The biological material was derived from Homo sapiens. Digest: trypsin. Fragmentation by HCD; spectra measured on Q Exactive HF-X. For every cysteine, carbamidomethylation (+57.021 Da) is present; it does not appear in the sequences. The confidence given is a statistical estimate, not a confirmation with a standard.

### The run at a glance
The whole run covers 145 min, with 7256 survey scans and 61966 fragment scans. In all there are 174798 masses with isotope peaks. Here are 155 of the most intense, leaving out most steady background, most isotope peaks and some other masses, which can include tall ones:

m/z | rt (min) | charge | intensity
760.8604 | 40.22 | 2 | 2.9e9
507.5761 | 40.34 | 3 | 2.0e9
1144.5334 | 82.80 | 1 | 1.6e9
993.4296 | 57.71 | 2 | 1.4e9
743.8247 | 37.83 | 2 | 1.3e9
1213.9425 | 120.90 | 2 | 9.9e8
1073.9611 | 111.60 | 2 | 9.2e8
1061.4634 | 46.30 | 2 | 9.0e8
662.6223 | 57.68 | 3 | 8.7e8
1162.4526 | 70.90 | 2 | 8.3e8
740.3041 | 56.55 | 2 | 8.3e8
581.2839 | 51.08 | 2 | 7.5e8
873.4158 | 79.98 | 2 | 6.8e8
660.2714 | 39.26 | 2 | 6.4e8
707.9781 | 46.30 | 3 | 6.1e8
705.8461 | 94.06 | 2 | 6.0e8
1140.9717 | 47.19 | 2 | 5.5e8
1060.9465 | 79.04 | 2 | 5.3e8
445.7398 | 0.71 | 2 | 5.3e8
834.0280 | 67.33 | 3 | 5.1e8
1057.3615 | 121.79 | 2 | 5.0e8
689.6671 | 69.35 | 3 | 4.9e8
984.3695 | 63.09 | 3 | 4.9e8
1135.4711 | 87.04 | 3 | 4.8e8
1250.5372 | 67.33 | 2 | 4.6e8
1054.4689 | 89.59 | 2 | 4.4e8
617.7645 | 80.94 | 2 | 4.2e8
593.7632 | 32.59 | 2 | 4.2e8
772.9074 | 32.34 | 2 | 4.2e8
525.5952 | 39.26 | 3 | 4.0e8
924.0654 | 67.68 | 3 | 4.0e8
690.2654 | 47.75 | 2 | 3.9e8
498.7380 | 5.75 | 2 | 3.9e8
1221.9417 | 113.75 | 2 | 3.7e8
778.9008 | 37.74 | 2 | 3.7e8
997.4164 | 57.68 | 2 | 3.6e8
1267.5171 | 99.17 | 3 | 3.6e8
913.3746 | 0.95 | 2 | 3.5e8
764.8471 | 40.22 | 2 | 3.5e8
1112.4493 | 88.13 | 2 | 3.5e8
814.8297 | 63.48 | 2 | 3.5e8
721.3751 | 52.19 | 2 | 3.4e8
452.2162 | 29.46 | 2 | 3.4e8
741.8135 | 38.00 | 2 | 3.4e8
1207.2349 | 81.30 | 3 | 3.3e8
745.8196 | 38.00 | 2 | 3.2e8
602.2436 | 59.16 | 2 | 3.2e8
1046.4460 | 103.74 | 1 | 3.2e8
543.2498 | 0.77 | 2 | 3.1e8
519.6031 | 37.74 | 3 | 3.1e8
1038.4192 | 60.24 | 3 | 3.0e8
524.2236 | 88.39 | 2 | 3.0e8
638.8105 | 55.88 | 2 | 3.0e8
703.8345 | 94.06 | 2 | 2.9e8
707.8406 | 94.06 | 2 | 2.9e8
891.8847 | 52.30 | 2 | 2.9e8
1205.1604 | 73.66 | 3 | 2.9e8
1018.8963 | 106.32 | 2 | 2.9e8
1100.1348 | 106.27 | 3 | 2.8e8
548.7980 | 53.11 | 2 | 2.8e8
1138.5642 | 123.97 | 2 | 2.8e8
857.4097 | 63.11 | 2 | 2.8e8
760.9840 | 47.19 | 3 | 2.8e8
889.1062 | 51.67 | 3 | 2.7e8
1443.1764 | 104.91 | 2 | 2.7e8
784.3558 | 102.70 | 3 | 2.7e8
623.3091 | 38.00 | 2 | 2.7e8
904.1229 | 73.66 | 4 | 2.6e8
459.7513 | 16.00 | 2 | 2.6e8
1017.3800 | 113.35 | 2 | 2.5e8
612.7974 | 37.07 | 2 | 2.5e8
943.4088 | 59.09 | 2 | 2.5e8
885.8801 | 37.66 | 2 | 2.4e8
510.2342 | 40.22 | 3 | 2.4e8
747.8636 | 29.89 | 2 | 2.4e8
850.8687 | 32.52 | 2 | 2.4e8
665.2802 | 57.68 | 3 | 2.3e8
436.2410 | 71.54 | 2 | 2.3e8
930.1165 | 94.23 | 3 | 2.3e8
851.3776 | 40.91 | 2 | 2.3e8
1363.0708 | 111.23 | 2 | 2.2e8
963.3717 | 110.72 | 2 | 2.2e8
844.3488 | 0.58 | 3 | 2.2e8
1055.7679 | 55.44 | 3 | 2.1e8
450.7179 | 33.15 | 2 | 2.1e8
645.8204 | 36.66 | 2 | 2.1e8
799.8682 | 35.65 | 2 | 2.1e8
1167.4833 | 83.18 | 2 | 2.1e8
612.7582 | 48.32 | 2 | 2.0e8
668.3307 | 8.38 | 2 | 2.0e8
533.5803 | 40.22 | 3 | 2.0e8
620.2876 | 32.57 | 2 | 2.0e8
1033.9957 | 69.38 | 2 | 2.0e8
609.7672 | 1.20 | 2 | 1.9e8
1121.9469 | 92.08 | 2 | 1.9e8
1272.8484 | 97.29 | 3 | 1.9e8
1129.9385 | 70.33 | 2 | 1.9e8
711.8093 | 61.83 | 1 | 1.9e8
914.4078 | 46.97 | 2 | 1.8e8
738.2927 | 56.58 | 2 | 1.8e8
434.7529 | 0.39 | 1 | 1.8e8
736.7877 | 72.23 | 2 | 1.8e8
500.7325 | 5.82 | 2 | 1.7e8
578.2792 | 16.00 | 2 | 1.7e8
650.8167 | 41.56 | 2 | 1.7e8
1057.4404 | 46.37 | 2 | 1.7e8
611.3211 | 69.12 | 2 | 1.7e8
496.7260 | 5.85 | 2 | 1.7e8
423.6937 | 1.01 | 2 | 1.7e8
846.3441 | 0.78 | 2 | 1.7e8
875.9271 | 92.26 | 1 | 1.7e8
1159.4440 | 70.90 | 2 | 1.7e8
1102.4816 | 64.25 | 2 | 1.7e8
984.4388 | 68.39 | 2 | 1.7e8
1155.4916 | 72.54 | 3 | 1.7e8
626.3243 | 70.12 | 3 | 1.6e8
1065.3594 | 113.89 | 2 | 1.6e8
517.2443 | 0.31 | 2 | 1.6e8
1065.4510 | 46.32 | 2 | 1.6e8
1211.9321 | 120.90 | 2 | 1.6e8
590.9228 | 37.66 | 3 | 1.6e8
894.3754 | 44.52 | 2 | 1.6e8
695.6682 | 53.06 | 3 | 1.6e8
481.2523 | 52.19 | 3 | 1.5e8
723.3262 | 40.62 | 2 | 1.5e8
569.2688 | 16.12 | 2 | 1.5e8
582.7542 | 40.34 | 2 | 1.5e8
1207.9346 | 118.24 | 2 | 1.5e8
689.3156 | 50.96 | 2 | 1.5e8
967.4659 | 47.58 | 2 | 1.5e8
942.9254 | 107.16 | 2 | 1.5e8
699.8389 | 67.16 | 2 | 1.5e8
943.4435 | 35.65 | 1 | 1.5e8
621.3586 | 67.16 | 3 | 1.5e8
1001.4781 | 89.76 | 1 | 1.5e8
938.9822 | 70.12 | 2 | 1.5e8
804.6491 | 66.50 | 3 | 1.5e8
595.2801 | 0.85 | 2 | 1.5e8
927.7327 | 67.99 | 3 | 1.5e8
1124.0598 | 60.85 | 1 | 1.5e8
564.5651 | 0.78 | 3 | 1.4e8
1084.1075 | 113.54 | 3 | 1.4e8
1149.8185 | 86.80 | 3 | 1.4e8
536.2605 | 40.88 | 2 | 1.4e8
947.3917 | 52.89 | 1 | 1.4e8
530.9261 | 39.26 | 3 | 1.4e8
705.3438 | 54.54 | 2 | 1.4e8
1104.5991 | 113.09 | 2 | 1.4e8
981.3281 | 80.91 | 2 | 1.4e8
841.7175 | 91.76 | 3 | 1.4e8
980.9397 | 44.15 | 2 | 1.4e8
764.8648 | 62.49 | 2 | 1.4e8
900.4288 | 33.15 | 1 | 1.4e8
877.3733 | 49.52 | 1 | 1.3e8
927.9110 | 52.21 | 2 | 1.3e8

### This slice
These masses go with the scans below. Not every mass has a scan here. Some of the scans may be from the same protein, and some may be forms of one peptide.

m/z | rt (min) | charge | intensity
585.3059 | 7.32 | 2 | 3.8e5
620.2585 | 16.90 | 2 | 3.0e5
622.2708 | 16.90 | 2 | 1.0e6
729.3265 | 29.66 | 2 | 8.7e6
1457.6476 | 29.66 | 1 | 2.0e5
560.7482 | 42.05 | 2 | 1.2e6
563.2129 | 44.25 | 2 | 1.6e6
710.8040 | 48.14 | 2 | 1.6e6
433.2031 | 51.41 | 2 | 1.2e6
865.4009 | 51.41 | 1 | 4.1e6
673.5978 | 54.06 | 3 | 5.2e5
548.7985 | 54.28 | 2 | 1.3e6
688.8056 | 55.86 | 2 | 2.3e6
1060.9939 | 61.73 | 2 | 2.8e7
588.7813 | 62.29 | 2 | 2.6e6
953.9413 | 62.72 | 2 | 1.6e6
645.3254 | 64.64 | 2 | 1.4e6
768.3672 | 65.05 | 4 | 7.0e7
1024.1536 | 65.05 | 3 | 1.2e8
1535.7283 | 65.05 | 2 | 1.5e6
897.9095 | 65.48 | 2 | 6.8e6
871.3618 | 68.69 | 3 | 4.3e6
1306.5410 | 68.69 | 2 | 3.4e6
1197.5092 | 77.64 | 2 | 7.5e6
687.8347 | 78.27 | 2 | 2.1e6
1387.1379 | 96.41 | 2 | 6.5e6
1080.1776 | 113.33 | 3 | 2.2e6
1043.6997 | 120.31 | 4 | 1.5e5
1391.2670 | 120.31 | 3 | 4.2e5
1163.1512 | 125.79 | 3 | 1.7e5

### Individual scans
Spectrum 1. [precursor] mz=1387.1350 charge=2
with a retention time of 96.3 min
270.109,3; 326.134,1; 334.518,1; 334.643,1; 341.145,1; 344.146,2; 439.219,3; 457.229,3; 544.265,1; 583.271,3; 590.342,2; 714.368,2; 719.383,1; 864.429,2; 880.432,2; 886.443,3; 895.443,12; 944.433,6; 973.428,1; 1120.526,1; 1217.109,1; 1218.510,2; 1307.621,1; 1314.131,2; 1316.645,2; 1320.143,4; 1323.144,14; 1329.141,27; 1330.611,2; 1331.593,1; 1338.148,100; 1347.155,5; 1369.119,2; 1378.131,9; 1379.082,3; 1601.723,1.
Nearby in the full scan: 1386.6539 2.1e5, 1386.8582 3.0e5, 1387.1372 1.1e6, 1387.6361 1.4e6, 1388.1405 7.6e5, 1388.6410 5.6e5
Putative IDs:
- [+42.0106]-AETLSGLGDSGAAGAAALSSASS[+79.9663]ETGTRR, probability 0.25
- [+42.0106]-AETLSGLGDSGAAGAAALSSAS[+79.9663]SETGTRR, probability 0.25
- [+42.0106]-AETLSGLGDSGAAGAAALSS[+79.9663]ASSETGTRR, probability 0.25
- [+42.0106]-AETLSGLGDSGAAGAAALS[+79.9663]SASSETGTRR, probability 0.20
Peak annotations for the first candidate: 590.342 [y5], 719.383 [y6], 1218.510 [y11], 1331.593 [y12], 1601.723 [y16], 944.433 [y20^2], 1330.611 [y28^2], 344.146 [b3], 457.229 [b4], 544.265 [b5], 714.368 [b7], 1120.526 [y11-H3PO4], 895.443 [y20-H3PO4^2], 1217.109 [y27-H3PO4^2], 326.134 [b3-H2O], 439.219 [b4-H2O], 583.271 [b6-H2O], 1338.148 [precursor-H3PO4^2], 1378.131 [precursor-H2O^2]

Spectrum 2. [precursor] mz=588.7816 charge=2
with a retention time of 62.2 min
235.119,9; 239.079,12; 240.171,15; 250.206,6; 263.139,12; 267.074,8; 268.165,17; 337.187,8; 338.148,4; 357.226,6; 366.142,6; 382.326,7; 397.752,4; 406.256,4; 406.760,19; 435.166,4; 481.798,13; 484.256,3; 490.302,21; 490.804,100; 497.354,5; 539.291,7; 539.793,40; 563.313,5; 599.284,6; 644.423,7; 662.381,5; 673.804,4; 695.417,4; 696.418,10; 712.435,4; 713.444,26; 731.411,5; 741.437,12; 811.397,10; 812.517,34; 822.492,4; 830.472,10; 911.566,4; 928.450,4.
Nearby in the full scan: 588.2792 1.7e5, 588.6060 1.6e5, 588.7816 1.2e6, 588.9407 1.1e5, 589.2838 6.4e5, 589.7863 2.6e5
Putative IDs:
- S[+79.9663]VVS[+79.9663]FDK[+4.0251]VK[+4.0251], probability 0.99
Peak annotations: 250.206 [y2], 382.326 [y3], 497.354 [y4], 644.423 [y5], 267.074 [b2], 366.142 [b3], 713.444 [y6-H3PO4], 357.226 [y6-H3PO4^2], 812.517 [y7-H3PO4], 406.760 [y7-H3PO4^2], 268.165 [b3-H3PO4], 435.166 [b4-H3PO4], 928.450 [b8-H3PO4], 239.079 [a2], 338.148 [a3], 539.793 [precursor-H3PO4^2]

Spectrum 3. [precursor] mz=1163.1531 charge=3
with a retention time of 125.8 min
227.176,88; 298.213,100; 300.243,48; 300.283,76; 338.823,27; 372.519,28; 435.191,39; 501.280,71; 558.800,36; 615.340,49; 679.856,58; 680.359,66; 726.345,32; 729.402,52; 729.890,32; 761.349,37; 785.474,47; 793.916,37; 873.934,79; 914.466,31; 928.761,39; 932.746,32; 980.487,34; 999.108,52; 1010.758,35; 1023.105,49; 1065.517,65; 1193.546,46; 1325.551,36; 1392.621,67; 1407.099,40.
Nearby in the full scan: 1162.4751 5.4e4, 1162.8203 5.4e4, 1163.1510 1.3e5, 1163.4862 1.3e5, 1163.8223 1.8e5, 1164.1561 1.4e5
Putative IDs:
- LLALS[+79.9663]NES[+79.9663]DS[+79.9663]EENVCEVELDTDLFPRPR, probability 0.85
Peak annotations: 785.474 [y6], 501.280 [y8^2], 558.800 [y9^2], 615.340 [y10^2], 679.856 [y11^2], 729.402 [y12^2], 793.916 [y13^2], 873.934 [y14^2], 980.487 [y16^2], 227.176 [b2], 298.213 [b3], 914.466 [y15-H2O^2], 1325.551 [y21-NH3^2], 680.359 [y11^2 isotope]

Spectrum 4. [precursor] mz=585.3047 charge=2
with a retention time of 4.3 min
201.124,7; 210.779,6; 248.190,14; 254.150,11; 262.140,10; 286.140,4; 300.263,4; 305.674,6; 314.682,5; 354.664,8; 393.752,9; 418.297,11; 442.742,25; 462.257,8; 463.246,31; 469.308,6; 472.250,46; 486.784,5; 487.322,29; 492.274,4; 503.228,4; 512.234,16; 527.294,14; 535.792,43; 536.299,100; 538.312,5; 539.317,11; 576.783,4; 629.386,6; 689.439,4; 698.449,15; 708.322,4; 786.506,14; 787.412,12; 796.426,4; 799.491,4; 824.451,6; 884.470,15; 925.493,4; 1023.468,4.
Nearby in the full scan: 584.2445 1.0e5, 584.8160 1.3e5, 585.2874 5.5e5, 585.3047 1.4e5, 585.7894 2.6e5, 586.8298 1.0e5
Putative IDs:
- GEVPPK[+4.0251]ET[+79.9663]PK[+4.0251], probability 0.60
Peak annotations: 248.190 [y2], 787.412 [y6], 884.470 [y7], 442.742 [y7^2], 492.274 [y8^2], 286.140 [b3], 689.439 [y6-H3PO4], 393.752 [y7-H3PO4^2], 824.451 [b8-H3PO4], 576.783 [precursor-NH3^2]

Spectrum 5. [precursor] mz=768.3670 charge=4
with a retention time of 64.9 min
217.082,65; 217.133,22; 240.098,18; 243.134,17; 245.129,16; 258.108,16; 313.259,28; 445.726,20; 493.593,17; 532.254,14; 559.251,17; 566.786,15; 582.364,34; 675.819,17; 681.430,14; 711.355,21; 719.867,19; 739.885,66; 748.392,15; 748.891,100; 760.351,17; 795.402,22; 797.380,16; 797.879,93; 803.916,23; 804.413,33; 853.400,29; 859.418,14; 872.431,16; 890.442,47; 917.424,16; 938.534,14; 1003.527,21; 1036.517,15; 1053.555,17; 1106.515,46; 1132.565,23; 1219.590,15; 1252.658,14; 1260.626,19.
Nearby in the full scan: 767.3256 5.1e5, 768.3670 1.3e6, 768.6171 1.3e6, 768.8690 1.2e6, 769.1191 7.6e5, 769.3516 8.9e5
Putative IDs:
- SEPVK[+4.0251]EESSELEQPFAQDTSS[+79.9663]VGPDR[+6.0201]K[+4.0251], probability 0.45
- SEPVK[+4.0251]EESSELEQPFAQDTS[+79.9663]SVGPDR[+6.0201]K[+4.0251], probability 0.30
- SEPVK[+4.0251]EESSELEQPFAQDT[+79.9663]SSVGPDR[+6.0201]K[+4.0251], probability 0.15
Peak annotations for the first candidate: 313.259 [y2], 582.364 [y5], 681.430 [y6], 1036.517 [y9], 675.819 [y12^2], 797.879 [y14^2], 532.254 [y14^3], 217.082 [b2], 890.442 [b8], 445.726 [b8^2], 1106.515 [b10], 1219.590 [b11], 938.534 [y9-H3PO4], 1053.555 [y10-H3PO4], 1252.658 [y12-H3PO4], 748.891 [y14-H3PO4^2], 853.400 [y15-NH3^2], 917.424 [y16-H2O^2], 872.431 [b8-H2O], 217.133 [int PF-CO], 240.098 [int EQ-H2O], 243.134 [int EL], 245.129 [int PF], 258.108 [int EQ], 559.251 [int PFAQD]

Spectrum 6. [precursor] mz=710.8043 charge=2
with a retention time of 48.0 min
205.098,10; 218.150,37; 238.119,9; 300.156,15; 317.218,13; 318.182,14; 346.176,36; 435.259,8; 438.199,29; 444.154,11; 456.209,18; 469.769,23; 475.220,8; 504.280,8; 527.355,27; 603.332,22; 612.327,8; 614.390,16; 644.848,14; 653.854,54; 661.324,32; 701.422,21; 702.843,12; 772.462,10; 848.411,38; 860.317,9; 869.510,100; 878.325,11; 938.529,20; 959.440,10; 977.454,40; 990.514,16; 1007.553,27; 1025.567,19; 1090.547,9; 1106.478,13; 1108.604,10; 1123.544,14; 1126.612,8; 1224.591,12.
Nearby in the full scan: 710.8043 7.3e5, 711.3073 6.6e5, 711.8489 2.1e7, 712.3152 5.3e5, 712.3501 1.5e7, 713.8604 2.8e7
Putative IDs:
- S[+79.9663]YLEGSSDNQLK, probability 0.90
Peak annotations: 848.411 [y8], 977.454 [y9], 1090.547 [y10], 444.154 [b3], 959.440 [y9-H2O], 346.176 [b3-H3PO4], 475.220 [b4-H3PO4]

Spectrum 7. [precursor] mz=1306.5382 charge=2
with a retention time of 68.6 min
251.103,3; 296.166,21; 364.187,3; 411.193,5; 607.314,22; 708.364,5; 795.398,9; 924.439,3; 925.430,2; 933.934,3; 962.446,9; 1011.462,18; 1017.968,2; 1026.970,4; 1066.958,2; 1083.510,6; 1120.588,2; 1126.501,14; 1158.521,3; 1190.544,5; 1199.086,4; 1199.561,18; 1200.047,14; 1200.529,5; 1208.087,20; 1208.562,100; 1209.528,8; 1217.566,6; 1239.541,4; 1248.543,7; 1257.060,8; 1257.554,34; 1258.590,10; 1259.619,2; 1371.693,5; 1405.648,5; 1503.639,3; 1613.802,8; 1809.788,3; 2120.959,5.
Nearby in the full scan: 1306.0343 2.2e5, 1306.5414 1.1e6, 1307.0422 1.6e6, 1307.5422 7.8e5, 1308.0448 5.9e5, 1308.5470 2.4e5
Putative IDs:
- SYLEGS[+79.9663]S[+79.9663]DNQLK[+4.0251]DSESTPVDDR[+6.0201], probability 0.95
Peak annotations: 296.166 [y2], 411.193 [y3], 607.314 [y5], 708.364 [y6], 795.398 [y7], 924.439 [y8], 1011.462 [y9], 1126.501 [y10], 1371.693 [y12], 1613.802 [y14], 251.103 [b2], 364.187 [b3], 1503.639 [b13-H3PO4], 1257.554 [precursor-H3PO4^2]

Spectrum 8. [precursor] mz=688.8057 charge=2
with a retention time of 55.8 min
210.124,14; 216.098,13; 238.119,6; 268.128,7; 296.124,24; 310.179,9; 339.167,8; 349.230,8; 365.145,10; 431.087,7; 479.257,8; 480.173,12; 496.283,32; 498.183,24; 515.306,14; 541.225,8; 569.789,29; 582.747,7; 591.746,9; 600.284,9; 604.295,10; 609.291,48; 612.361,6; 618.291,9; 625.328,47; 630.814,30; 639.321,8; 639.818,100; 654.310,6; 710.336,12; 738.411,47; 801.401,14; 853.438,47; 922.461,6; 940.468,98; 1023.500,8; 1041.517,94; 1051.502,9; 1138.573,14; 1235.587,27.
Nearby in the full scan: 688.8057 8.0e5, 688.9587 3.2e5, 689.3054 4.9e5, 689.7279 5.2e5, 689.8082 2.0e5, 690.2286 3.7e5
Putative IDs:
- AS[+79.9663]PTSDIESVER[+6.0201], probability 0.99
Peak annotations: 310.179 [y2], 496.283 [y4], 625.328 [y5], 738.411 [y6], 853.438 [y7], 940.468 [y8], 1041.517 [y9], 1138.573 [y10], 569.789 [y10^2], 479.257 [y4-NH3], 922.461 [y8-H2O], 1023.500 [y9-H2O], 604.295 [y11-H3PO4^2], 238.119 [b3-H3PO4], 339.167 [b4-H3PO4], 541.225 [b6-H3PO4], 654.310 [b7-H3PO4], 639.818 [precursor-H3PO4^2]

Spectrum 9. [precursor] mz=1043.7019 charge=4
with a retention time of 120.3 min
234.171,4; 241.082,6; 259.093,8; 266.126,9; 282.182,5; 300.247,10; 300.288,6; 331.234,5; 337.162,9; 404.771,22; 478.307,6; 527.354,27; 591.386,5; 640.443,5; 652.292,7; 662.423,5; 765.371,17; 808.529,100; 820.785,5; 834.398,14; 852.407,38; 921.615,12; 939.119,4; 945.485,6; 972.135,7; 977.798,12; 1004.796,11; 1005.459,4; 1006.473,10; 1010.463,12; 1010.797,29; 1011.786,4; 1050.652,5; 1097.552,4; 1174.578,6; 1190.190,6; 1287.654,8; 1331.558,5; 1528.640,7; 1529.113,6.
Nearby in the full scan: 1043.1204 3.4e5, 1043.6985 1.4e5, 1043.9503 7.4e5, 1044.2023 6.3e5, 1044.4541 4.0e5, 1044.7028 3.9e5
Putative IDs:
- HQAPSMLSPGPALS[+79.9663]S[+79.9663]DS[+79.9663]DKEGEDEGTEEELPALPVLAK, probability 0.25
- HQAPSMLSPGPALSS[+79.9663]DS[+79.9663]DKEGEDEGT[+79.9663]EEELPALPVLAK, probability 0.20
- HQAPSMLSPGPALS[+79.9663]S[+79.9663]DSDKEGEDEGT[+79.9663]EEELPALPVLAK, probability 0.15
- HQAPSMLSPGPALS[+79.9663]SDS[+79.9663]DKEGEDEGT[+79.9663]EEELPALPVLAK, probability 0.15
Peak annotations for the first candidate: 331.234 [y3], 527.354 [y5], 640.443 [y6], 808.529 [y8], 404.771 [y8^2], 921.615 [y9], 1050.652 [y10], 266.126 [b2], 337.162 [b3], 652.292 [b6], 765.371 [b7], 852.407 [b8], 1006.473 [b10], 1174.578 [b12], 1287.654 [b13], 834.398 [b8-H2O], 241.082 [int EE-H2O], 259.093 [int EE], 282.182 [int PAL], 591.386 [int PALPVL]

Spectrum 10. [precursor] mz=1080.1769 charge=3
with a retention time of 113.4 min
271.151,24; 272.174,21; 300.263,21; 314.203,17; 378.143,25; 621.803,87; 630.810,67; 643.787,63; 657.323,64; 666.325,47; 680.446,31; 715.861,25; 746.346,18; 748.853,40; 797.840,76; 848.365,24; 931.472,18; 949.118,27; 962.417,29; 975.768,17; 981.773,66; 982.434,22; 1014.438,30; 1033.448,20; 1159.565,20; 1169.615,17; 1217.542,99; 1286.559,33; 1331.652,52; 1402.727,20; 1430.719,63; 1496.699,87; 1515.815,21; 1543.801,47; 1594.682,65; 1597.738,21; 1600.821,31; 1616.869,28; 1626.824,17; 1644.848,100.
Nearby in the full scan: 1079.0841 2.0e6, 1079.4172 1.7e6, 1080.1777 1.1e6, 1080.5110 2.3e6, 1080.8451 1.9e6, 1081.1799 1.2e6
Putative IDs:
- R[+6.0201]PEFFTFGGNTAVLTPLS[+79.9663]PSASENCSAYK[+4.0251], probability 0.90
Peak annotations: 314.203 [y2], 746.346 [y6], 962.417 [y8], 1033.448 [y9], 1217.542 [y11], 1594.682 [y14], 797.840 [y14^2], 848.365 [y15^2], 931.472 [b7], 1159.565 [b10], 630.810 [b11^2], 1331.652 [b12], 666.325 [b12^2], 1430.719 [b13], 715.861 [b13^2], 1543.801 [b14], 1644.848 [b15], 1286.559 [y12-H3PO4], 643.787 [y12-H3PO4^2], 1496.699 [y14-H3PO4], 748.853 [y14-H3PO4^2], 1597.738 [y15-H3PO4], 621.803 [b11-H2O^2], 657.323 [b12-H2O^2], 1626.824 [b15-H2O], 1402.727 [a13], 1515.815 [a14], 378.143 [int PLS[+79.9663]]

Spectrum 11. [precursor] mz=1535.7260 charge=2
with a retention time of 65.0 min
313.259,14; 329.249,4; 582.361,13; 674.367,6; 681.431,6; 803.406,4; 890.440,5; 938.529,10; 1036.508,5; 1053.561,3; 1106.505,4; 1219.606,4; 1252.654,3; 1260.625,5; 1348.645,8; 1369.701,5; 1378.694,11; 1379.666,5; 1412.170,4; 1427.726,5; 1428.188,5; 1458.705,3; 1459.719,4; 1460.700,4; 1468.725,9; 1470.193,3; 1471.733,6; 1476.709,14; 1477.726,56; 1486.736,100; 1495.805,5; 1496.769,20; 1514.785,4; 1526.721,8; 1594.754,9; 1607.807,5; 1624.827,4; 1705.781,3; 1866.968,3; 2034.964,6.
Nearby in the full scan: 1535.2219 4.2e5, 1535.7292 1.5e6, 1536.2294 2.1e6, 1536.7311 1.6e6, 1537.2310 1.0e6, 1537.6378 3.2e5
Putative IDs:
- SEPVK[+4.0251]EESSELEQPFAQDTS[+79.9663]SVGPDR[+6.0201]K[+4.0251], probability 0.40
- SEPVK[+4.0251]EESSELEQPFAQDTSS[+79.9663]VGPDR[+6.0201]K[+4.0251], probability 0.40
- SEPVK[+4.0251]EESSELEQPFAQDT[+79.9663]SSVGPDR[+6.0201]K[+4.0251], probability 0.15
Peak annotations for the first candidate: 313.259 [y2], 582.361 [y5], 681.431 [y6], 1036.508 [y9], 1594.754 [y14], 674.367 [b6], 803.406 [b7], 890.440 [b8], 1106.505 [b10], 1219.606 [b11], 1348.645 [b12], 1476.709 [b13], 2034.964 [b18], 938.529 [y9-H3PO4], 1053.561 [y10-H3PO4], 1252.654 [y12-H3PO4], 1496.769 [y14-H3PO4], 1624.827 [y15-H3PO4], 1705.781 [y15-NH3], 1866.968 [y17-H3PO4], 1378.694 [y25-H3PO4^2], 1458.705 [b13-H2O], 1486.736 [precursor-H3PO4^2], 1526.721 [precursor-H2O^2], 329.249 [int PVK[+4.0251]], 1459.719 [b13-H2O isotope]

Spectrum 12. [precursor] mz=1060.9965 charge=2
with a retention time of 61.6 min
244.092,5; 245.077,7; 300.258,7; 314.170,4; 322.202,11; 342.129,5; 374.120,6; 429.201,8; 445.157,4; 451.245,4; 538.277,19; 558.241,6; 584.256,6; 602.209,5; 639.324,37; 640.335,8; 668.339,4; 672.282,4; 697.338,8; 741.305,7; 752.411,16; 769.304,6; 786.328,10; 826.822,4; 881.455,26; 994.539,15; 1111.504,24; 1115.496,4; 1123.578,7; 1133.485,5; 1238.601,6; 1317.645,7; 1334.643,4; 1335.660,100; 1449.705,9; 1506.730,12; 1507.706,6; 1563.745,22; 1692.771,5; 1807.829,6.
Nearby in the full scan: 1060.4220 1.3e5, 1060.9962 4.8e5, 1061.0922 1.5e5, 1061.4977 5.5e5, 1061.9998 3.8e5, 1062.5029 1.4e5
Putative IDs:
- AIEDEGGNPDEIEITSEGNK[+4.0251], probability 0.99
Peak annotations: 322.202 [y3], 451.245 [y4], 538.277 [y5], 639.324 [y6], 752.411 [y7], 881.455 [y8], 994.539 [y9], 1123.578 [y10], 1238.601 [y11], 1335.660 [y12], 668.339 [y12^2], 1449.705 [y13], 1506.730 [y14], 1563.745 [y15], 1692.771 [y16], 1807.829 [y17], 314.170 [b3], 429.201 [b4], 558.241 [b5], 672.282 [b7], 786.328 [b8], 1317.645 [y12-H2O], 769.304 [b8-NH3], 244.092 [int EGG], 245.077 [int ED], 342.129 [int PDE], 374.120 [int EDE], 584.256 [int PDEIE], 697.338 [int PDEIEI]

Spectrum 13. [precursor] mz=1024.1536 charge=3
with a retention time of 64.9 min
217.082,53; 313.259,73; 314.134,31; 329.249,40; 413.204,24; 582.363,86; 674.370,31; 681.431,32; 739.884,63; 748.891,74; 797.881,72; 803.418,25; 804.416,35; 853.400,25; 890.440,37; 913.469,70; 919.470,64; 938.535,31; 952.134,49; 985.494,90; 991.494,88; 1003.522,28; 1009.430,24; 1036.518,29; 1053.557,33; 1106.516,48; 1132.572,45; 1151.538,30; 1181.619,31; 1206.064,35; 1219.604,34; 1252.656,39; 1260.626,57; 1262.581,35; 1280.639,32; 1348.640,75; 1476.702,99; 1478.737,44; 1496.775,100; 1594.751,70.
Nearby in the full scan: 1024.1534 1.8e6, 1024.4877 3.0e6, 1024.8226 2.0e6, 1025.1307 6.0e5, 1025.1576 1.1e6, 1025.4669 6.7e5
Putative IDs:
- SEPVK[+4.0251]EESSELEQPFAQDTSS[+79.9663]VGPDR[+6.0201]K[+4.0251], probability 0.55
- SEPVK[+4.0251]EESSELEQPFAQDTS[+79.9663]SVGPDR[+6.0201]K[+4.0251], probability 0.30
- SEPVK[+4.0251]EESSELEQPFAQDT[+79.9663]SSVGPDR[+6.0201]K[+4.0251], probability 0.10
Peak annotations for the first candidate: 313.259 [y2], 582.363 [y5], 681.431 [y6], 1036.518 [y9], 1151.538 [y10], 1594.751 [y14], 797.881 [y14^2], 952.134 [y25^3], 217.082 [b2], 314.134 [b3], 413.204 [b4], 674.370 [b6], 803.418 [b7], 890.440 [b8], 1106.516 [b10], 1219.604 [b11], 1348.640 [b12], 1476.702 [b13], 938.535 [y9-H3PO4], 1053.557 [y10-H3PO4], 1181.619 [y11-H3PO4], 1262.581 [y11-NH3], 1252.656 [y12-H3PO4], 1496.775 [y14-H3PO4], 748.891 [y14-H3PO4^2], 853.400 [y15-NH3^2], 1280.639 [y23-H3PO4^2], 991.494 [precursor-H3PO4^3], 329.249 [int PVK[+4.0251]]

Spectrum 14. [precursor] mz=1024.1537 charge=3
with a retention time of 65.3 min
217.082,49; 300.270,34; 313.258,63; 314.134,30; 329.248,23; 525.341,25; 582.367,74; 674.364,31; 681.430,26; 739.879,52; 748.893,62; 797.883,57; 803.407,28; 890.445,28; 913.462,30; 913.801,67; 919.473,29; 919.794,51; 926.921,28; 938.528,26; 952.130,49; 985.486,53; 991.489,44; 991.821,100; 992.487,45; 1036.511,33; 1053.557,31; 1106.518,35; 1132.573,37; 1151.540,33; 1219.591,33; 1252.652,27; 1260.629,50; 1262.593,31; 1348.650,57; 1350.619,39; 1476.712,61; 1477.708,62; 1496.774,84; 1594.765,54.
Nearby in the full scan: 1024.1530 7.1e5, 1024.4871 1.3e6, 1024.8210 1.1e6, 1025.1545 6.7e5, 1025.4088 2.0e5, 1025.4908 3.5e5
Putative IDs:
- SEPVK[+4.0251]EESSELEQPFAQDTSS[+79.9663]VGPDR[+6.0201]K[+4.0251], probability 0.55
- SEPVK[+4.0251]EESSELEQPFAQDTS[+79.9663]SVGPDR[+6.0201]K[+4.0251], probability 0.30
- SEPVK[+4.0251]EESSELEQPFAQDT[+79.9663]SSVGPDR[+6.0201]K[+4.0251], probability 0.10
Peak annotations for the first candidate: 313.258 [y2], 525.341 [y4], 582.367 [y5], 681.430 [y6], 1036.511 [y9], 1151.540 [y10], 1350.619 [y12], 1594.765 [y14], 797.883 [y14^2], 952.130 [y25^3], 217.082 [b2], 314.134 [b3], 674.364 [b6], 803.407 [b7], 890.445 [b8], 1106.518 [b10], 1219.591 [b11], 1348.650 [b12], 1476.712 [b13], 938.528 [y9-H3PO4], 1053.557 [y10-H3PO4], 1252.652 [y12-H3PO4], 1496.774 [y14-H3PO4], 748.893 [y14-H3PO4^2], 991.489 [precursor-H3PO4^3], 329.248 [int PVK[+4.0251]], 991.821 [precursor-H3PO4^3 isotope], 1477.708 [b13 isotope]

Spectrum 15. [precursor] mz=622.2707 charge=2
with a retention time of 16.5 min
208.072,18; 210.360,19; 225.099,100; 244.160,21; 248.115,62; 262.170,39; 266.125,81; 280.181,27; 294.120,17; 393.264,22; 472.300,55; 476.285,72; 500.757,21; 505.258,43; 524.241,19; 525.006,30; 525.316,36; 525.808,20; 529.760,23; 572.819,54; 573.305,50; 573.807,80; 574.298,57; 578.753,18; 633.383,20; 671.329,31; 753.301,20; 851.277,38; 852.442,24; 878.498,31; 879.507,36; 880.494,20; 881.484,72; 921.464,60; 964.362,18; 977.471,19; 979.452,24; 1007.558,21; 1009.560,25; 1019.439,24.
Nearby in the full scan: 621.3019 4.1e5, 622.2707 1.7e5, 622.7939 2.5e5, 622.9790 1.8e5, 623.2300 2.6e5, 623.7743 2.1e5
Putative IDs:
- SHS[+79.9663]ECGIIEK[+4.0251], probability 0.99
Peak annotations: 280.181 [y2], 393.264 [y3], 852.442 [y7], 1019.439 [y8], 578.753 [y9^2], 225.099 [b2], 851.277 [b7], 964.362 [b8], 262.170 [y2-H2O], 921.464 [y8-H3PO4], 529.760 [y9-H3PO4^2], 294.120 [b3-H3PO4], 753.301 [b7-H3PO4]

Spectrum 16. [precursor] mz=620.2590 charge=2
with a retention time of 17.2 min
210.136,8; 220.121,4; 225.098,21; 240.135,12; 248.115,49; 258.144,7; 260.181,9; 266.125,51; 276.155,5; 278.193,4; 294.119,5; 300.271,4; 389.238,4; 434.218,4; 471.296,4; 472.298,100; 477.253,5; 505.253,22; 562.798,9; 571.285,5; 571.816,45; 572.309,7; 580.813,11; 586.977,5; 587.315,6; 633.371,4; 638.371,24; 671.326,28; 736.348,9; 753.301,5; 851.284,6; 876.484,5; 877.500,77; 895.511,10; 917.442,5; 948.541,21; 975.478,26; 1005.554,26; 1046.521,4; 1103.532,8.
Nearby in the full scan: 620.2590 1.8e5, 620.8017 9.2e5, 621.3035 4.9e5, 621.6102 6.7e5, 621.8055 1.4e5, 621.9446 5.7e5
Against scan 15, the neutral mass is about 4.02 Da lighter. Shared peaks include scan 15's b2 and b7. Shifted by that mass: scan 15's y2 to 276.155, y3 to 389.238.
Putative IDs:
- SHS[+79.9663]ECGIIEK, probability 0.85
Peak annotations: 276.155 [y2], 389.238 [y3], 225.098 [b2], 851.284 [b7], 258.144 [y2-H2O], 917.442 [y8-H3PO4], 294.119 [b3-H3PO4], 753.301 [b7-H3PO4]

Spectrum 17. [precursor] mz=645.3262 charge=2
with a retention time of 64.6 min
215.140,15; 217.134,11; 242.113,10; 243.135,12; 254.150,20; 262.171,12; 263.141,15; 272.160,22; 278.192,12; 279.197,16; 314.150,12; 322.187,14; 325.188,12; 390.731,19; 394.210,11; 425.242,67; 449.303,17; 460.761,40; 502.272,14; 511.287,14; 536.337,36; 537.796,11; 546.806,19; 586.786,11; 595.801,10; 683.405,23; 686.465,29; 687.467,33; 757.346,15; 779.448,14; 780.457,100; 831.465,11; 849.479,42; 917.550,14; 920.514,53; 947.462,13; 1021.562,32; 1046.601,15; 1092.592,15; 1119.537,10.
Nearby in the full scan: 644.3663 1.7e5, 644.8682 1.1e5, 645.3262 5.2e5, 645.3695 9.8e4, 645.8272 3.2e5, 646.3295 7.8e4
Putative IDs:
- VATAS[+79.9663]PFSGLQK[+4.0251], probability 0.99
Peak annotations: 279.197 [y2], 449.303 [y4], 536.337 [y5], 683.405 [y6], 780.457 [y7], 390.731 [y7^2], 947.462 [y8], 1119.537 [y10], 595.801 [y11^2], 272.160 [b3], 262.171 [y2-NH3], 849.479 [y8-H3PO4], 425.242 [y8-H3PO4^2], 920.514 [y9-H3PO4], 460.761 [y9-H3PO4^2], 1021.562 [y10-H3PO4], 511.287 [y10-H3PO4^2], 1092.592 [y11-H3PO4], 546.806 [y11-H3PO4^2], 586.786 [y11-H2O^2], 254.150 [b3-H2O], 325.188 [b4-H2O]

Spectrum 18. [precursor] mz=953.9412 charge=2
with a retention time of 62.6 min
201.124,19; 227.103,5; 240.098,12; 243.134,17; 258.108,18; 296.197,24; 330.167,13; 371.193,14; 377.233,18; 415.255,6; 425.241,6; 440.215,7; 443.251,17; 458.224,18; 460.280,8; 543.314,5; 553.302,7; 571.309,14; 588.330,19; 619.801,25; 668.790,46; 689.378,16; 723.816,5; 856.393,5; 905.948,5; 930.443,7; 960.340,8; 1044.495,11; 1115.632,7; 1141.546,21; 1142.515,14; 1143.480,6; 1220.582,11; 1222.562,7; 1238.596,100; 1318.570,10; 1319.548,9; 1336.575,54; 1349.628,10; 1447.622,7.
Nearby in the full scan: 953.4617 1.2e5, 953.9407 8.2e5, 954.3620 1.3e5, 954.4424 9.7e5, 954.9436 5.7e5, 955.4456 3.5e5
Putative IDs:
- ISLEQPPNGS[+79.9663]DTPNPEK[+4.0251], probability 0.95
Peak annotations: 377.233 [y3], 588.330 [y5], 689.378 [y6], 1336.575 [y12], 668.790 [y12^2], 201.124 [b2], 443.251 [b4], 571.309 [b5], 1319.548 [b12], 930.443 [y9-H3PO4], 1044.495 [y10-H3PO4], 1141.546 [y11-H3PO4], 1238.596 [y12-H3PO4], 1318.570 [y12-H2O], 619.801 [y12-H3PO4^2], 723.816 [y13-H2O^2], 296.197 [b3-H2O], 425.241 [b4-H2O], 553.302 [b5-H2O], 415.255 [a4], 543.314 [a5], 227.103 [int PE], 240.098 [int EQ-H2O], 243.134 [int LE], 258.108 [int EQ], 330.167 [int SLE], 371.193 [int LEQ], 458.224 [int SLEQ]

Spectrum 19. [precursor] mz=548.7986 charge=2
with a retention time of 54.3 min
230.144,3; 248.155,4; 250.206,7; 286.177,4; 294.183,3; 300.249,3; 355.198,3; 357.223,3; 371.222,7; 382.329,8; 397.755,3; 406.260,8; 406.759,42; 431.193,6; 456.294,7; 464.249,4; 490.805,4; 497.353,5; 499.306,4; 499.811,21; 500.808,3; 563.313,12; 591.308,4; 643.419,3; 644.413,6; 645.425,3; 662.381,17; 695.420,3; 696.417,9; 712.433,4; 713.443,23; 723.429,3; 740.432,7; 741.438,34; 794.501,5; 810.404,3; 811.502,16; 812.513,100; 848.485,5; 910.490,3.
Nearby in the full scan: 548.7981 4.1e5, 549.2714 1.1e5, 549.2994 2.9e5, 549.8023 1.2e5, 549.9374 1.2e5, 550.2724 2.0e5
Compared with scan 2, this peptide measures about 79.97 Da lighter. Shared peaks include that scan's y2, y3 and y4. Shifted by that mass: that scan's b3 to 286.177.
Putative IDs:
- SVVS[+79.9663]FDK[+4.0251]VK[+4.0251], probability 0.99
Peak annotations: 250.206 [y2], 382.329 [y3], 497.353 [y4], 910.490 [y7], 286.177 [b3], 713.443 [y6-H3PO4], 357.223 [y6-H3PO4^2], 812.513 [y7-H3PO4], 406.759 [y7-H3PO4^2], 456.294 [y8-H3PO4^2], 355.198 [b4-H3PO4], 848.485 [b8-H3PO4], 499.811 [precursor-H3PO4^2], 248.155 [int DK[+4.0251]]

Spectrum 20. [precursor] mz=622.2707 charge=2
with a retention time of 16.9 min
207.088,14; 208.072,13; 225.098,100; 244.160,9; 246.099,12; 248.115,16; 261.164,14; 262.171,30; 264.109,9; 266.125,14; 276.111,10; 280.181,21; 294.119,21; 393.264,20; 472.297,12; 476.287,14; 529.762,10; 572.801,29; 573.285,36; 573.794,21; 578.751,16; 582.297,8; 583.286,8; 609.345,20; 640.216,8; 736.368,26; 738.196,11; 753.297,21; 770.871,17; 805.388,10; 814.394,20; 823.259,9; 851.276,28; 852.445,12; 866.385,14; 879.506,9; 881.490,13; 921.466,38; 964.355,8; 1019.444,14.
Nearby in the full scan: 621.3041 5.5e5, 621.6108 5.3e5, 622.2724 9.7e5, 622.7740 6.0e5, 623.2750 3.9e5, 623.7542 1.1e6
Same precursor as scan 15 and at about the same time. Recurring here: scan 15's b2, b7, b8, y2, y3, y7, y8 and y9^2.
Putative IDs:
- SHS[+79.9663]ECGIIEK[+4.0251], probability 0.99
Peak annotations: 280.181 [y2], 393.264 [y3], 852.445 [y7], 1019.444 [y8], 578.751 [y9^2], 225.098 [b2], 738.196 [b6], 851.276 [b7], 964.355 [b8], 262.171 [y2-H2O], 921.466 [y8-H3PO4], 529.762 [y9-H3PO4^2], 207.088 [b2-H2O], 294.119 [b3-H3PO4], 640.216 [b6-H3PO4], 753.297 [b7-H3PO4], 866.385 [b8-H3PO4], 573.285 [precursor-H3PO4^2]

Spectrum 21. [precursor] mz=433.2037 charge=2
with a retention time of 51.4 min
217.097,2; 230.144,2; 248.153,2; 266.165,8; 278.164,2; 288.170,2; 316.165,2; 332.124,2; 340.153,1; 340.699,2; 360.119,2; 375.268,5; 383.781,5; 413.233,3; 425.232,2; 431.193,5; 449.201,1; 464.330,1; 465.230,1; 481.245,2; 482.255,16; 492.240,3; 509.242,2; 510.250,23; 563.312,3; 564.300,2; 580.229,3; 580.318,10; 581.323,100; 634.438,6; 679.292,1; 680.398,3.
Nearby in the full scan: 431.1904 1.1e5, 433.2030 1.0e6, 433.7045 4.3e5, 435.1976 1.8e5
Putative IDs:
- SVVS[+79.9663]FDK[+4.0251], probability 0.99
Peak annotations: 266.165 [y2], 413.233 [y3], 580.229 [y4], 340.153 [y5^2], 248.153 [y2-H2O], 482.255 [y4-H3PO4], 581.323 [y5-H3PO4], 340.699 [y6-H3PO4^2]

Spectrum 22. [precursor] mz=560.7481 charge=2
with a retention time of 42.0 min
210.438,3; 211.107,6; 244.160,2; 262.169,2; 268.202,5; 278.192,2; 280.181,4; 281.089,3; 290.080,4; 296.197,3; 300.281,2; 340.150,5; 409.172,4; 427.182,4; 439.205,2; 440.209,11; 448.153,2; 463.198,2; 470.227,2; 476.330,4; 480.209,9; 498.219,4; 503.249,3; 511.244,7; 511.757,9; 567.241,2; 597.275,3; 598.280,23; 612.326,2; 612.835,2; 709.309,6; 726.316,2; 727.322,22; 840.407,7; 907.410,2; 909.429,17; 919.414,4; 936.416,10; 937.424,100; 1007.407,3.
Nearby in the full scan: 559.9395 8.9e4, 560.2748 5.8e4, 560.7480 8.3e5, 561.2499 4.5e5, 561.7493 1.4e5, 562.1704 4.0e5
Putative IDs:
- IS[+79.9663]IESACEK[+4.0251], probability 0.99
Peak annotations: 280.181 [y2], 440.209 [y3], 511.244 [y4], 598.280 [y5], 727.322 [y6], 840.407 [y7], 1007.407 [y8], 281.089 [b2], 262.169 [y2-H2O], 709.309 [y6-H2O], 909.429 [y8-H3PO4], 296.197 [b3-H3PO4], 511.757 [precursor-H3PO4^2], 448.153 [int ESAC]

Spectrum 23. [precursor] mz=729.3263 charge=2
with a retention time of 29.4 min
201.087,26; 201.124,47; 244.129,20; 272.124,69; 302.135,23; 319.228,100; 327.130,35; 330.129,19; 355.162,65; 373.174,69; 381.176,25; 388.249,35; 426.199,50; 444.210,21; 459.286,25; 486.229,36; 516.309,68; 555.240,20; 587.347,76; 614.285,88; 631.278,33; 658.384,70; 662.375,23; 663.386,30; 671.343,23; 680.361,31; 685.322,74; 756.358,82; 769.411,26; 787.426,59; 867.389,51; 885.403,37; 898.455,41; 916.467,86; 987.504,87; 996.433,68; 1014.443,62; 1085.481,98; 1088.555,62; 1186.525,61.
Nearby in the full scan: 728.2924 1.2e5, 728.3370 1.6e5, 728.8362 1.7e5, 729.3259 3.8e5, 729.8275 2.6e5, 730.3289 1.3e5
Putative IDs:
- GDVTAEEAAGAS[+79.9663]PAK[+4.0251], probability 0.99
Peak annotations: 319.228 [y3], 486.229 [y4], 614.285 [y6], 685.322 [y7], 756.358 [y8], 885.403 [y9], 1014.443 [y10], 1085.481 [y11], 1186.525 [y12], 272.124 [b3], 373.174 [b4], 444.210 [b5], 388.249 [y4-H3PO4], 459.286 [y5-H3PO4], 516.309 [y6-H3PO4], 587.347 [y7-H3PO4], 658.384 [y8-H3PO4], 787.426 [y9-H3PO4], 867.389 [y9-H2O], 916.467 [y10-H3PO4], 996.433 [y10-H2O], 987.504 [y11-H3PO4], 1088.555 [y12-H3PO4], 355.162 [b4-H2O], 426.199 [b5-H2O], 555.240 [b6-H2O], 244.129 [a3], 201.087 [int AE], 201.124 [int VT], 302.135 [int TAE], 330.129 [int AEE]

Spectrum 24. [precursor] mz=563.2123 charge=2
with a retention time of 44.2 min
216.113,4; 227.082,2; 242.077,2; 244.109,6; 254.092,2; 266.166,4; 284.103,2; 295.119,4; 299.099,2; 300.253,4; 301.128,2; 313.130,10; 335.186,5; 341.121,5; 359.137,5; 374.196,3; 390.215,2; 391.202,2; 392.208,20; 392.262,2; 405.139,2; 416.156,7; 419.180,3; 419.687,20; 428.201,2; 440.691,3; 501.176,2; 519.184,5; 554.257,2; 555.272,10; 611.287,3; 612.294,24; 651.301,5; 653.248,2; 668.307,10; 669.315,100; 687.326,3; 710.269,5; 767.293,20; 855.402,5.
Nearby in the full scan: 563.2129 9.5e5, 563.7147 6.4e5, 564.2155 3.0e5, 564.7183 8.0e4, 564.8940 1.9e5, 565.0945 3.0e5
Putative IDs:
- DGWGGYGS[+79.9663]DK[+4.0251], probability 0.65
Peak annotations: 266.166 [y2], 653.248 [y5], 710.269 [y6], 767.293 [y7], 359.137 [b3], 416.156 [b4], 335.186 [y3-H3PO4], 392.208 [y4-H3PO4], 555.272 [y5-H3PO4], 612.294 [y6-H3PO4], 669.315 [y7-H3PO4], 855.402 [y8-H3PO4], 428.201 [y8-H3PO4^2], 341.121 [b3-H2O], 216.113 [int GW-CO], 244.109 [int GW], 301.128 [int GWG]

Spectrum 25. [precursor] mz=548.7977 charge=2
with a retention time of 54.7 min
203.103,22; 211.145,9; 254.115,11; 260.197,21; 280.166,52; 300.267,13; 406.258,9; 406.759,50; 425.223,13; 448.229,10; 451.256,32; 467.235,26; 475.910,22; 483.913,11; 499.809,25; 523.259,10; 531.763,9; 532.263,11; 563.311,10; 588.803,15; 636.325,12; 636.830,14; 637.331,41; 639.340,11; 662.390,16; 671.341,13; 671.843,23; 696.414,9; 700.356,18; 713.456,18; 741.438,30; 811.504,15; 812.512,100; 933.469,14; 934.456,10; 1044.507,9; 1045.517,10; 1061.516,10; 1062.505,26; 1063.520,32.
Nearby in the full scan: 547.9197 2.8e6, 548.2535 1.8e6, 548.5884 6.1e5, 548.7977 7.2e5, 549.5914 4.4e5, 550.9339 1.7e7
Putative IDs:
- SVVS[+79.9663]FDK[+4.0251]VK[+4.0251], probability 0.40
Peak annotations: 713.456 [y6-H3PO4], 812.512 [y7-H3PO4], 406.759 [y7-H3PO4^2], 499.809 [precursor-H3PO4^2]

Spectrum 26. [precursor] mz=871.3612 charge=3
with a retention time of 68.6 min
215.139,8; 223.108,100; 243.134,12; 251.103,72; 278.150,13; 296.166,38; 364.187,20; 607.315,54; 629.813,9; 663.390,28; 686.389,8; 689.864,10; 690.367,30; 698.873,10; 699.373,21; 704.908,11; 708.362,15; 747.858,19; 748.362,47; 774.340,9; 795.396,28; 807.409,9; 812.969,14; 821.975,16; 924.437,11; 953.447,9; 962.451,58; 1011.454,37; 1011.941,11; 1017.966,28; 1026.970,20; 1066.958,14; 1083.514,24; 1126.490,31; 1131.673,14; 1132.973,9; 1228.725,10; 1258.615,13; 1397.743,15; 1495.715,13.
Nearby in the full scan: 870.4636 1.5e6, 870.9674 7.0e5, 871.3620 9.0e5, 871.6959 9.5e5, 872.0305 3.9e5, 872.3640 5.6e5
The same neutral mass as scan 7, at another charge and at about the same time. Shared peaks include scan 7's b2, b3, y2, y5, y6, y7, y8 and y10.
Putative IDs:
- SYLEGS[+79.9663]S[+79.9663]DNQLK[+4.0251]DSESTPVDDR[+6.0201], probability 0.98
Peak annotations: 296.166 [y2], 607.315 [y5], 708.362 [y6], 795.396 [y7], 924.437 [y8], 1126.490 [y10], 1258.615 [y11], 629.813 [y11^2], 807.409 [y14^2], 251.103 [b2], 364.187 [b3], 223.108 [a2], 215.139 [int LE-CO], 243.134 [int LE]

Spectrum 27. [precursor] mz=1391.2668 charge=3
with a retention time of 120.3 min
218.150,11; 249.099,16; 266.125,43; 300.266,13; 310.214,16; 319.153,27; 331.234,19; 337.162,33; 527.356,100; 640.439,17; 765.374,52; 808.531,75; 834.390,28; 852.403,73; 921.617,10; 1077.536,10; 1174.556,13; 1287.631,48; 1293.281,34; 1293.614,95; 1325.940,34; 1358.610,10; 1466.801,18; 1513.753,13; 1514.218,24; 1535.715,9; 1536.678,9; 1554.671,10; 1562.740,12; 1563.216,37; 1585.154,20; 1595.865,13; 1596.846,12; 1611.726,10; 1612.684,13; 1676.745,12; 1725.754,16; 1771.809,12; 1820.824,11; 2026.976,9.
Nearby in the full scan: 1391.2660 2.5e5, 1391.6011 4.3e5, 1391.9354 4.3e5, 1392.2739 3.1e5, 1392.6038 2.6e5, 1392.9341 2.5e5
Putative IDs:
- HQAPSMLSPGPALS[+79.9663]S[+79.9663]DS[+79.9663]DKEGEDEGTEEELPALPVLAK, probability 0.65
Peak annotations: 218.150 [y2], 331.234 [y3], 527.356 [y5], 640.439 [y6], 808.531 [y8], 921.617 [y9], 1466.801 [y14], 1595.865 [y15], 1077.536 [y20^2], 266.125 [b2], 337.162 [b3], 765.374 [b7], 852.403 [b8], 1174.556 [b12], 1287.631 [b13], 1611.726 [y30-H3PO4^2], 1820.824 [y34-H3PO4^2], 249.099 [b2-NH3], 319.153 [b3-H2O], 834.390 [b8-H2O], 1358.610 [precursor-H3PO4^3], 310.214 [int LPV]

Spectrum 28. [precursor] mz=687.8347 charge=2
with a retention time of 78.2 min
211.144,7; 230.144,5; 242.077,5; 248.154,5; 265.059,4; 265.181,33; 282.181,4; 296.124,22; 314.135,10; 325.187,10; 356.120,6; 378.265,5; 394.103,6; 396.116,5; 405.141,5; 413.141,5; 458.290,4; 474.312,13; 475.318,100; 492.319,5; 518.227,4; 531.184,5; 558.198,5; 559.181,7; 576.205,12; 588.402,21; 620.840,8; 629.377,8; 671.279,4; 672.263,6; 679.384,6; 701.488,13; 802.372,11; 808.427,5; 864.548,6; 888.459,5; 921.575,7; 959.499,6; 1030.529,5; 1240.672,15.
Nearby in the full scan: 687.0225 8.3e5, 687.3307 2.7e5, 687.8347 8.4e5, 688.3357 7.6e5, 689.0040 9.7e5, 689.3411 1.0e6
Putative IDs:
- GNS[+79.9663]DGYIIPINK[+4.0251], probability 0.99
Peak annotations: 265.181 [y2], 378.265 [y3], 475.318 [y4], 588.402 [y5], 701.488 [y6], 864.548 [y7], 921.575 [y8], 248.154 [y2-NH3], 458.290 [y4-NH3], 356.120 [b4-H3PO4], 413.141 [b5-H3PO4], 576.205 [b6-H3PO4], 802.372 [b8-H3PO4], 211.144 [int IP], 325.187 [int PIN]

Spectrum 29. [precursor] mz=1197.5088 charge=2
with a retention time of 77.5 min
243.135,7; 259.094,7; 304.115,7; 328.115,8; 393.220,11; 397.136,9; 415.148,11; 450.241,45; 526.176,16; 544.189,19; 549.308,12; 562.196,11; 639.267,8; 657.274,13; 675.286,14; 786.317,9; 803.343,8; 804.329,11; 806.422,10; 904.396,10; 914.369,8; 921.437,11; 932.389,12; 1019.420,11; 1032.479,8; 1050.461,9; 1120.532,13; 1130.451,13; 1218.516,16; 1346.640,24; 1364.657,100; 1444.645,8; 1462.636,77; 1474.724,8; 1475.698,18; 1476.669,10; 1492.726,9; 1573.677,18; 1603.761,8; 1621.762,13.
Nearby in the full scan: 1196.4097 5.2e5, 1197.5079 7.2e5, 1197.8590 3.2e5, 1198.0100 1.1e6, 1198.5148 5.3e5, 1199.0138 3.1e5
Putative IDs:
- EESSELEQPFAQDTS[+79.9663]SVGPDR[+6.0201], probability 0.50
- EESSELEQPFAQDTSS[+79.9663]VGPDR[+6.0201], probability 0.45
Peak annotations for the first candidate: 393.220 [y3], 450.241 [y4], 549.308 [y5], 803.343 [y7], 904.396 [y8], 1019.420 [y9], 1218.516 [y11], 1462.636 [y13], 259.094 [b2], 562.196 [b5], 675.286 [b6], 804.329 [b7], 932.389 [b8], 806.422 [y8-H3PO4], 921.437 [y9-H3PO4], 1130.451 [y10-NH3], 1120.532 [y11-H3PO4], 1364.657 [y13-H3PO4], 1492.726 [y14-H3PO4], 1621.762 [y15-H3PO4], 328.115 [b3-H2O], 415.148 [b4-H2O], 544.189 [b5-H2O], 657.274 [b6-H2O], 786.317 [b7-H2O], 914.369 [b8-H2O], 1573.677 [b14-H2O], 243.135 [int EL], 304.115 [int ESS]

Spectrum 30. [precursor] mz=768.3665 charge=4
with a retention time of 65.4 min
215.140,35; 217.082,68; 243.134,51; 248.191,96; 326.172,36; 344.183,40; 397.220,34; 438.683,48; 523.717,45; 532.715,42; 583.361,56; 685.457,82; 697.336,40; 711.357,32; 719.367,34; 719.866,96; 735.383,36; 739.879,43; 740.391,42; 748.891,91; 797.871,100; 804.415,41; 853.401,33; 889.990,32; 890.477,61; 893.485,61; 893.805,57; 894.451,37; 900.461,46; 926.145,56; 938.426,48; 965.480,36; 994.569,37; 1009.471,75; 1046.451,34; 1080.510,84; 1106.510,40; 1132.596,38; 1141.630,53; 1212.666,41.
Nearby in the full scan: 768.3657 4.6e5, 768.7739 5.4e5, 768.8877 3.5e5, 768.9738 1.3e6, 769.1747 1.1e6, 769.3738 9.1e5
Putative IDs: no peptide assigned

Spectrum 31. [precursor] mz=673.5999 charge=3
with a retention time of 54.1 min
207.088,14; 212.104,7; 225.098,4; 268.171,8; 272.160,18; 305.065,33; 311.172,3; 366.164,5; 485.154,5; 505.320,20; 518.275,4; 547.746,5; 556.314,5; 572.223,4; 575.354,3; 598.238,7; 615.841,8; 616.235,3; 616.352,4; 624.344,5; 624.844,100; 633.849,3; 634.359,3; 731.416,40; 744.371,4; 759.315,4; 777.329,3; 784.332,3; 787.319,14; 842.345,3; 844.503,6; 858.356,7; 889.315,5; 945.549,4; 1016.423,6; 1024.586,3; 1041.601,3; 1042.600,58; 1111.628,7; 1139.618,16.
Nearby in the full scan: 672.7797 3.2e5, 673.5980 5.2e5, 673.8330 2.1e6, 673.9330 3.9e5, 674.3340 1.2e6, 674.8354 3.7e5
Putative IDs:
- EDDR[+6.0201]S[+79.9663]WQGTADGGMMDR[+6.0201], probability 0.75
Peak annotations: 787.319 [y7], 858.356 [y8], 1016.423 [y10], 598.238 [y5-NH3], 777.329 [b6-H3PO4], 572.223 [b9-H2O^2]

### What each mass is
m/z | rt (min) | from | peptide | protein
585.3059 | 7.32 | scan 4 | GEVPPK[+4.0251]ET[+79.9663]PK[+4.0251] (uncertain) | MARCKSL1, if the peptide is right
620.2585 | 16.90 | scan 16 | SHS[+79.9663]ECGIIEK | DDX20
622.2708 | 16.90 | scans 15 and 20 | SHS[+79.9663]ECGIIEK[+4.0251] | DDX20
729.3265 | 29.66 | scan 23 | GDVTAEEAAGAS[+79.9663]PAK[+4.0251] | MARCKSL1
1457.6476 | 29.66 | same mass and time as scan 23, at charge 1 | GDVTAEEAAGAS[+79.9663]PAK[+4.0251] | MARCKSL1
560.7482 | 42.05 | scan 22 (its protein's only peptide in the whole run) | IS[+79.9663]IESACEK[+4.0251] | MED17 (rests on one peptide)
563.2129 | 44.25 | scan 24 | DGWGGYGS[+79.9663]DK[+4.0251] (uncertain) | SAFB (or a close relative), if the peptide is right
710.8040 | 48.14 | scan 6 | S[+79.9663]YLEGSSDNQLK | DDX20
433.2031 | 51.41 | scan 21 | SVVS[+79.9663]FDK[+4.0251] | SAFB
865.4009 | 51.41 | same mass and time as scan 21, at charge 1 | SVVS[+79.9663]FDK[+4.0251] | SAFB
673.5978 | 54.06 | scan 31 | EDDR[+6.0201]S[+79.9663]WQGTADGGMMDR[+6.0201] (uncertain) | SAFB, if the peptide is right
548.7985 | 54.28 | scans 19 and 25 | SVVS[+79.9663]FDK[+4.0251]VK[+4.0251] | SAFB
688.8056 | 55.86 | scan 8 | AS[+79.9663]PTSDIESVER[+6.0201] | DCAF5
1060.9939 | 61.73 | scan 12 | AIEDEGGNPDEIEITSEGNK[+4.0251] | SAFB
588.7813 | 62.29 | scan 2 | S[+79.9663]VVS[+79.9663]FDK[+4.0251]VK[+4.0251] | SAFB
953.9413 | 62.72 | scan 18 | ISLEQPPNGS[+79.9663]DTPNPEK[+4.0251] | DDX20
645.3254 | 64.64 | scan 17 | VATAS[+79.9663]PFSGLQK[+4.0251] | MAPKBP1
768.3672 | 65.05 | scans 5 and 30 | SEPVK[+4.0251]EESSELEQPFAQDTSS[+79.9663]VGPDR[+6.0201]K[+4.0251] (site uncertain) | SAFB (or a close relative)
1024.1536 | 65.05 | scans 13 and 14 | SEPVK[+4.0251]EESSELEQPFAQDTSS[+79.9663]VGPDR[+6.0201]K[+4.0251] (site uncertain) | SAFB (or a close relative)
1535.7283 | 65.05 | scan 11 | SEPVK[+4.0251]EESSELEQPFAQDTS[+79.9663]SVGPDR[+6.0201]K[+4.0251] (site uncertain) | SAFB (or a close relative)
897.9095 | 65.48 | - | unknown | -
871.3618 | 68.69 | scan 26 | SYLEGS[+79.9663]S[+79.9663]DNQLK[+4.0251]DSESTPVDDR[+6.0201] | DDX20
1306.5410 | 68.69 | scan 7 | SYLEGS[+79.9663]S[+79.9663]DNQLK[+4.0251]DSESTPVDDR[+6.0201] | DDX20
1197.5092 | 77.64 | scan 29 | EESSELEQPFAQDTS[+79.9663]SVGPDR[+6.0201] (site uncertain) | SAFB (or a close relative)
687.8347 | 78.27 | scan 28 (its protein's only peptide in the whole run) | GNS[+79.9663]DGYIIPINK[+4.0251] | ADGRL2 (rests on one peptide)
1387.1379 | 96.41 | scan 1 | [+42.0106]-AETLSGLGDSGAAGAAALSSASS[+79.9663]ETGTRR (site uncertain) | SAFB
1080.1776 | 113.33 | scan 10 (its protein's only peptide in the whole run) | R[+6.0201]PEFFTFGGNTAVLTPLS[+79.9663]PSASENCSAYK[+4.0251] | TRAPPC8 (rests on one peptide)
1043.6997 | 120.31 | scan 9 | HQAPSMLSPGPALS[+79.9663]S[+79.9663]DS[+79.9663]DKEGEDEGTEEELPALPVLAK (only a guess) | MAPKBP1, if the peptide is right
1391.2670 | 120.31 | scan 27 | HQAPSMLSPGPALS[+79.9663]S[+79.9663]DS[+79.9663]DKEGEDEGTEEELPALPVLAK (uncertain) | MAPKBP1, if the peptide is right
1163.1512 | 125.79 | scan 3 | LLALS[+79.9663]NES[+79.9663]DS[+79.9663]EENVCEVELDTDLFPRPR | DCAF5

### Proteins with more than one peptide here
- Scans 1, 2, 5, 11, 12, 13, 14, 19, 21 and 29: 6 peptides of Scaffold attachment factor B1 (SAFB, Q15424). These scans cover residues 2-30, 64-83, 227-253 and 601-609 of its 915 residues. 2 of the peptides could also come from a close relative. Scans 24, 25 and 31 may belong here too.
- Scans 3 and 8: 2 peptides of DDB1- and CUL4-associated factor 5 (DCAF5, Q96JK2). These scans cover residues 524-551 and 647-658 of its 942 residues.
- Scans 6, 7, 15, 16, 18, 20 and 26: 4 peptides of Probable ATP-dependent RNA helicase DDX20 (DDX20, Q9UHI6). These scans cover residues 520-529 and 672-710 of its 824 residues.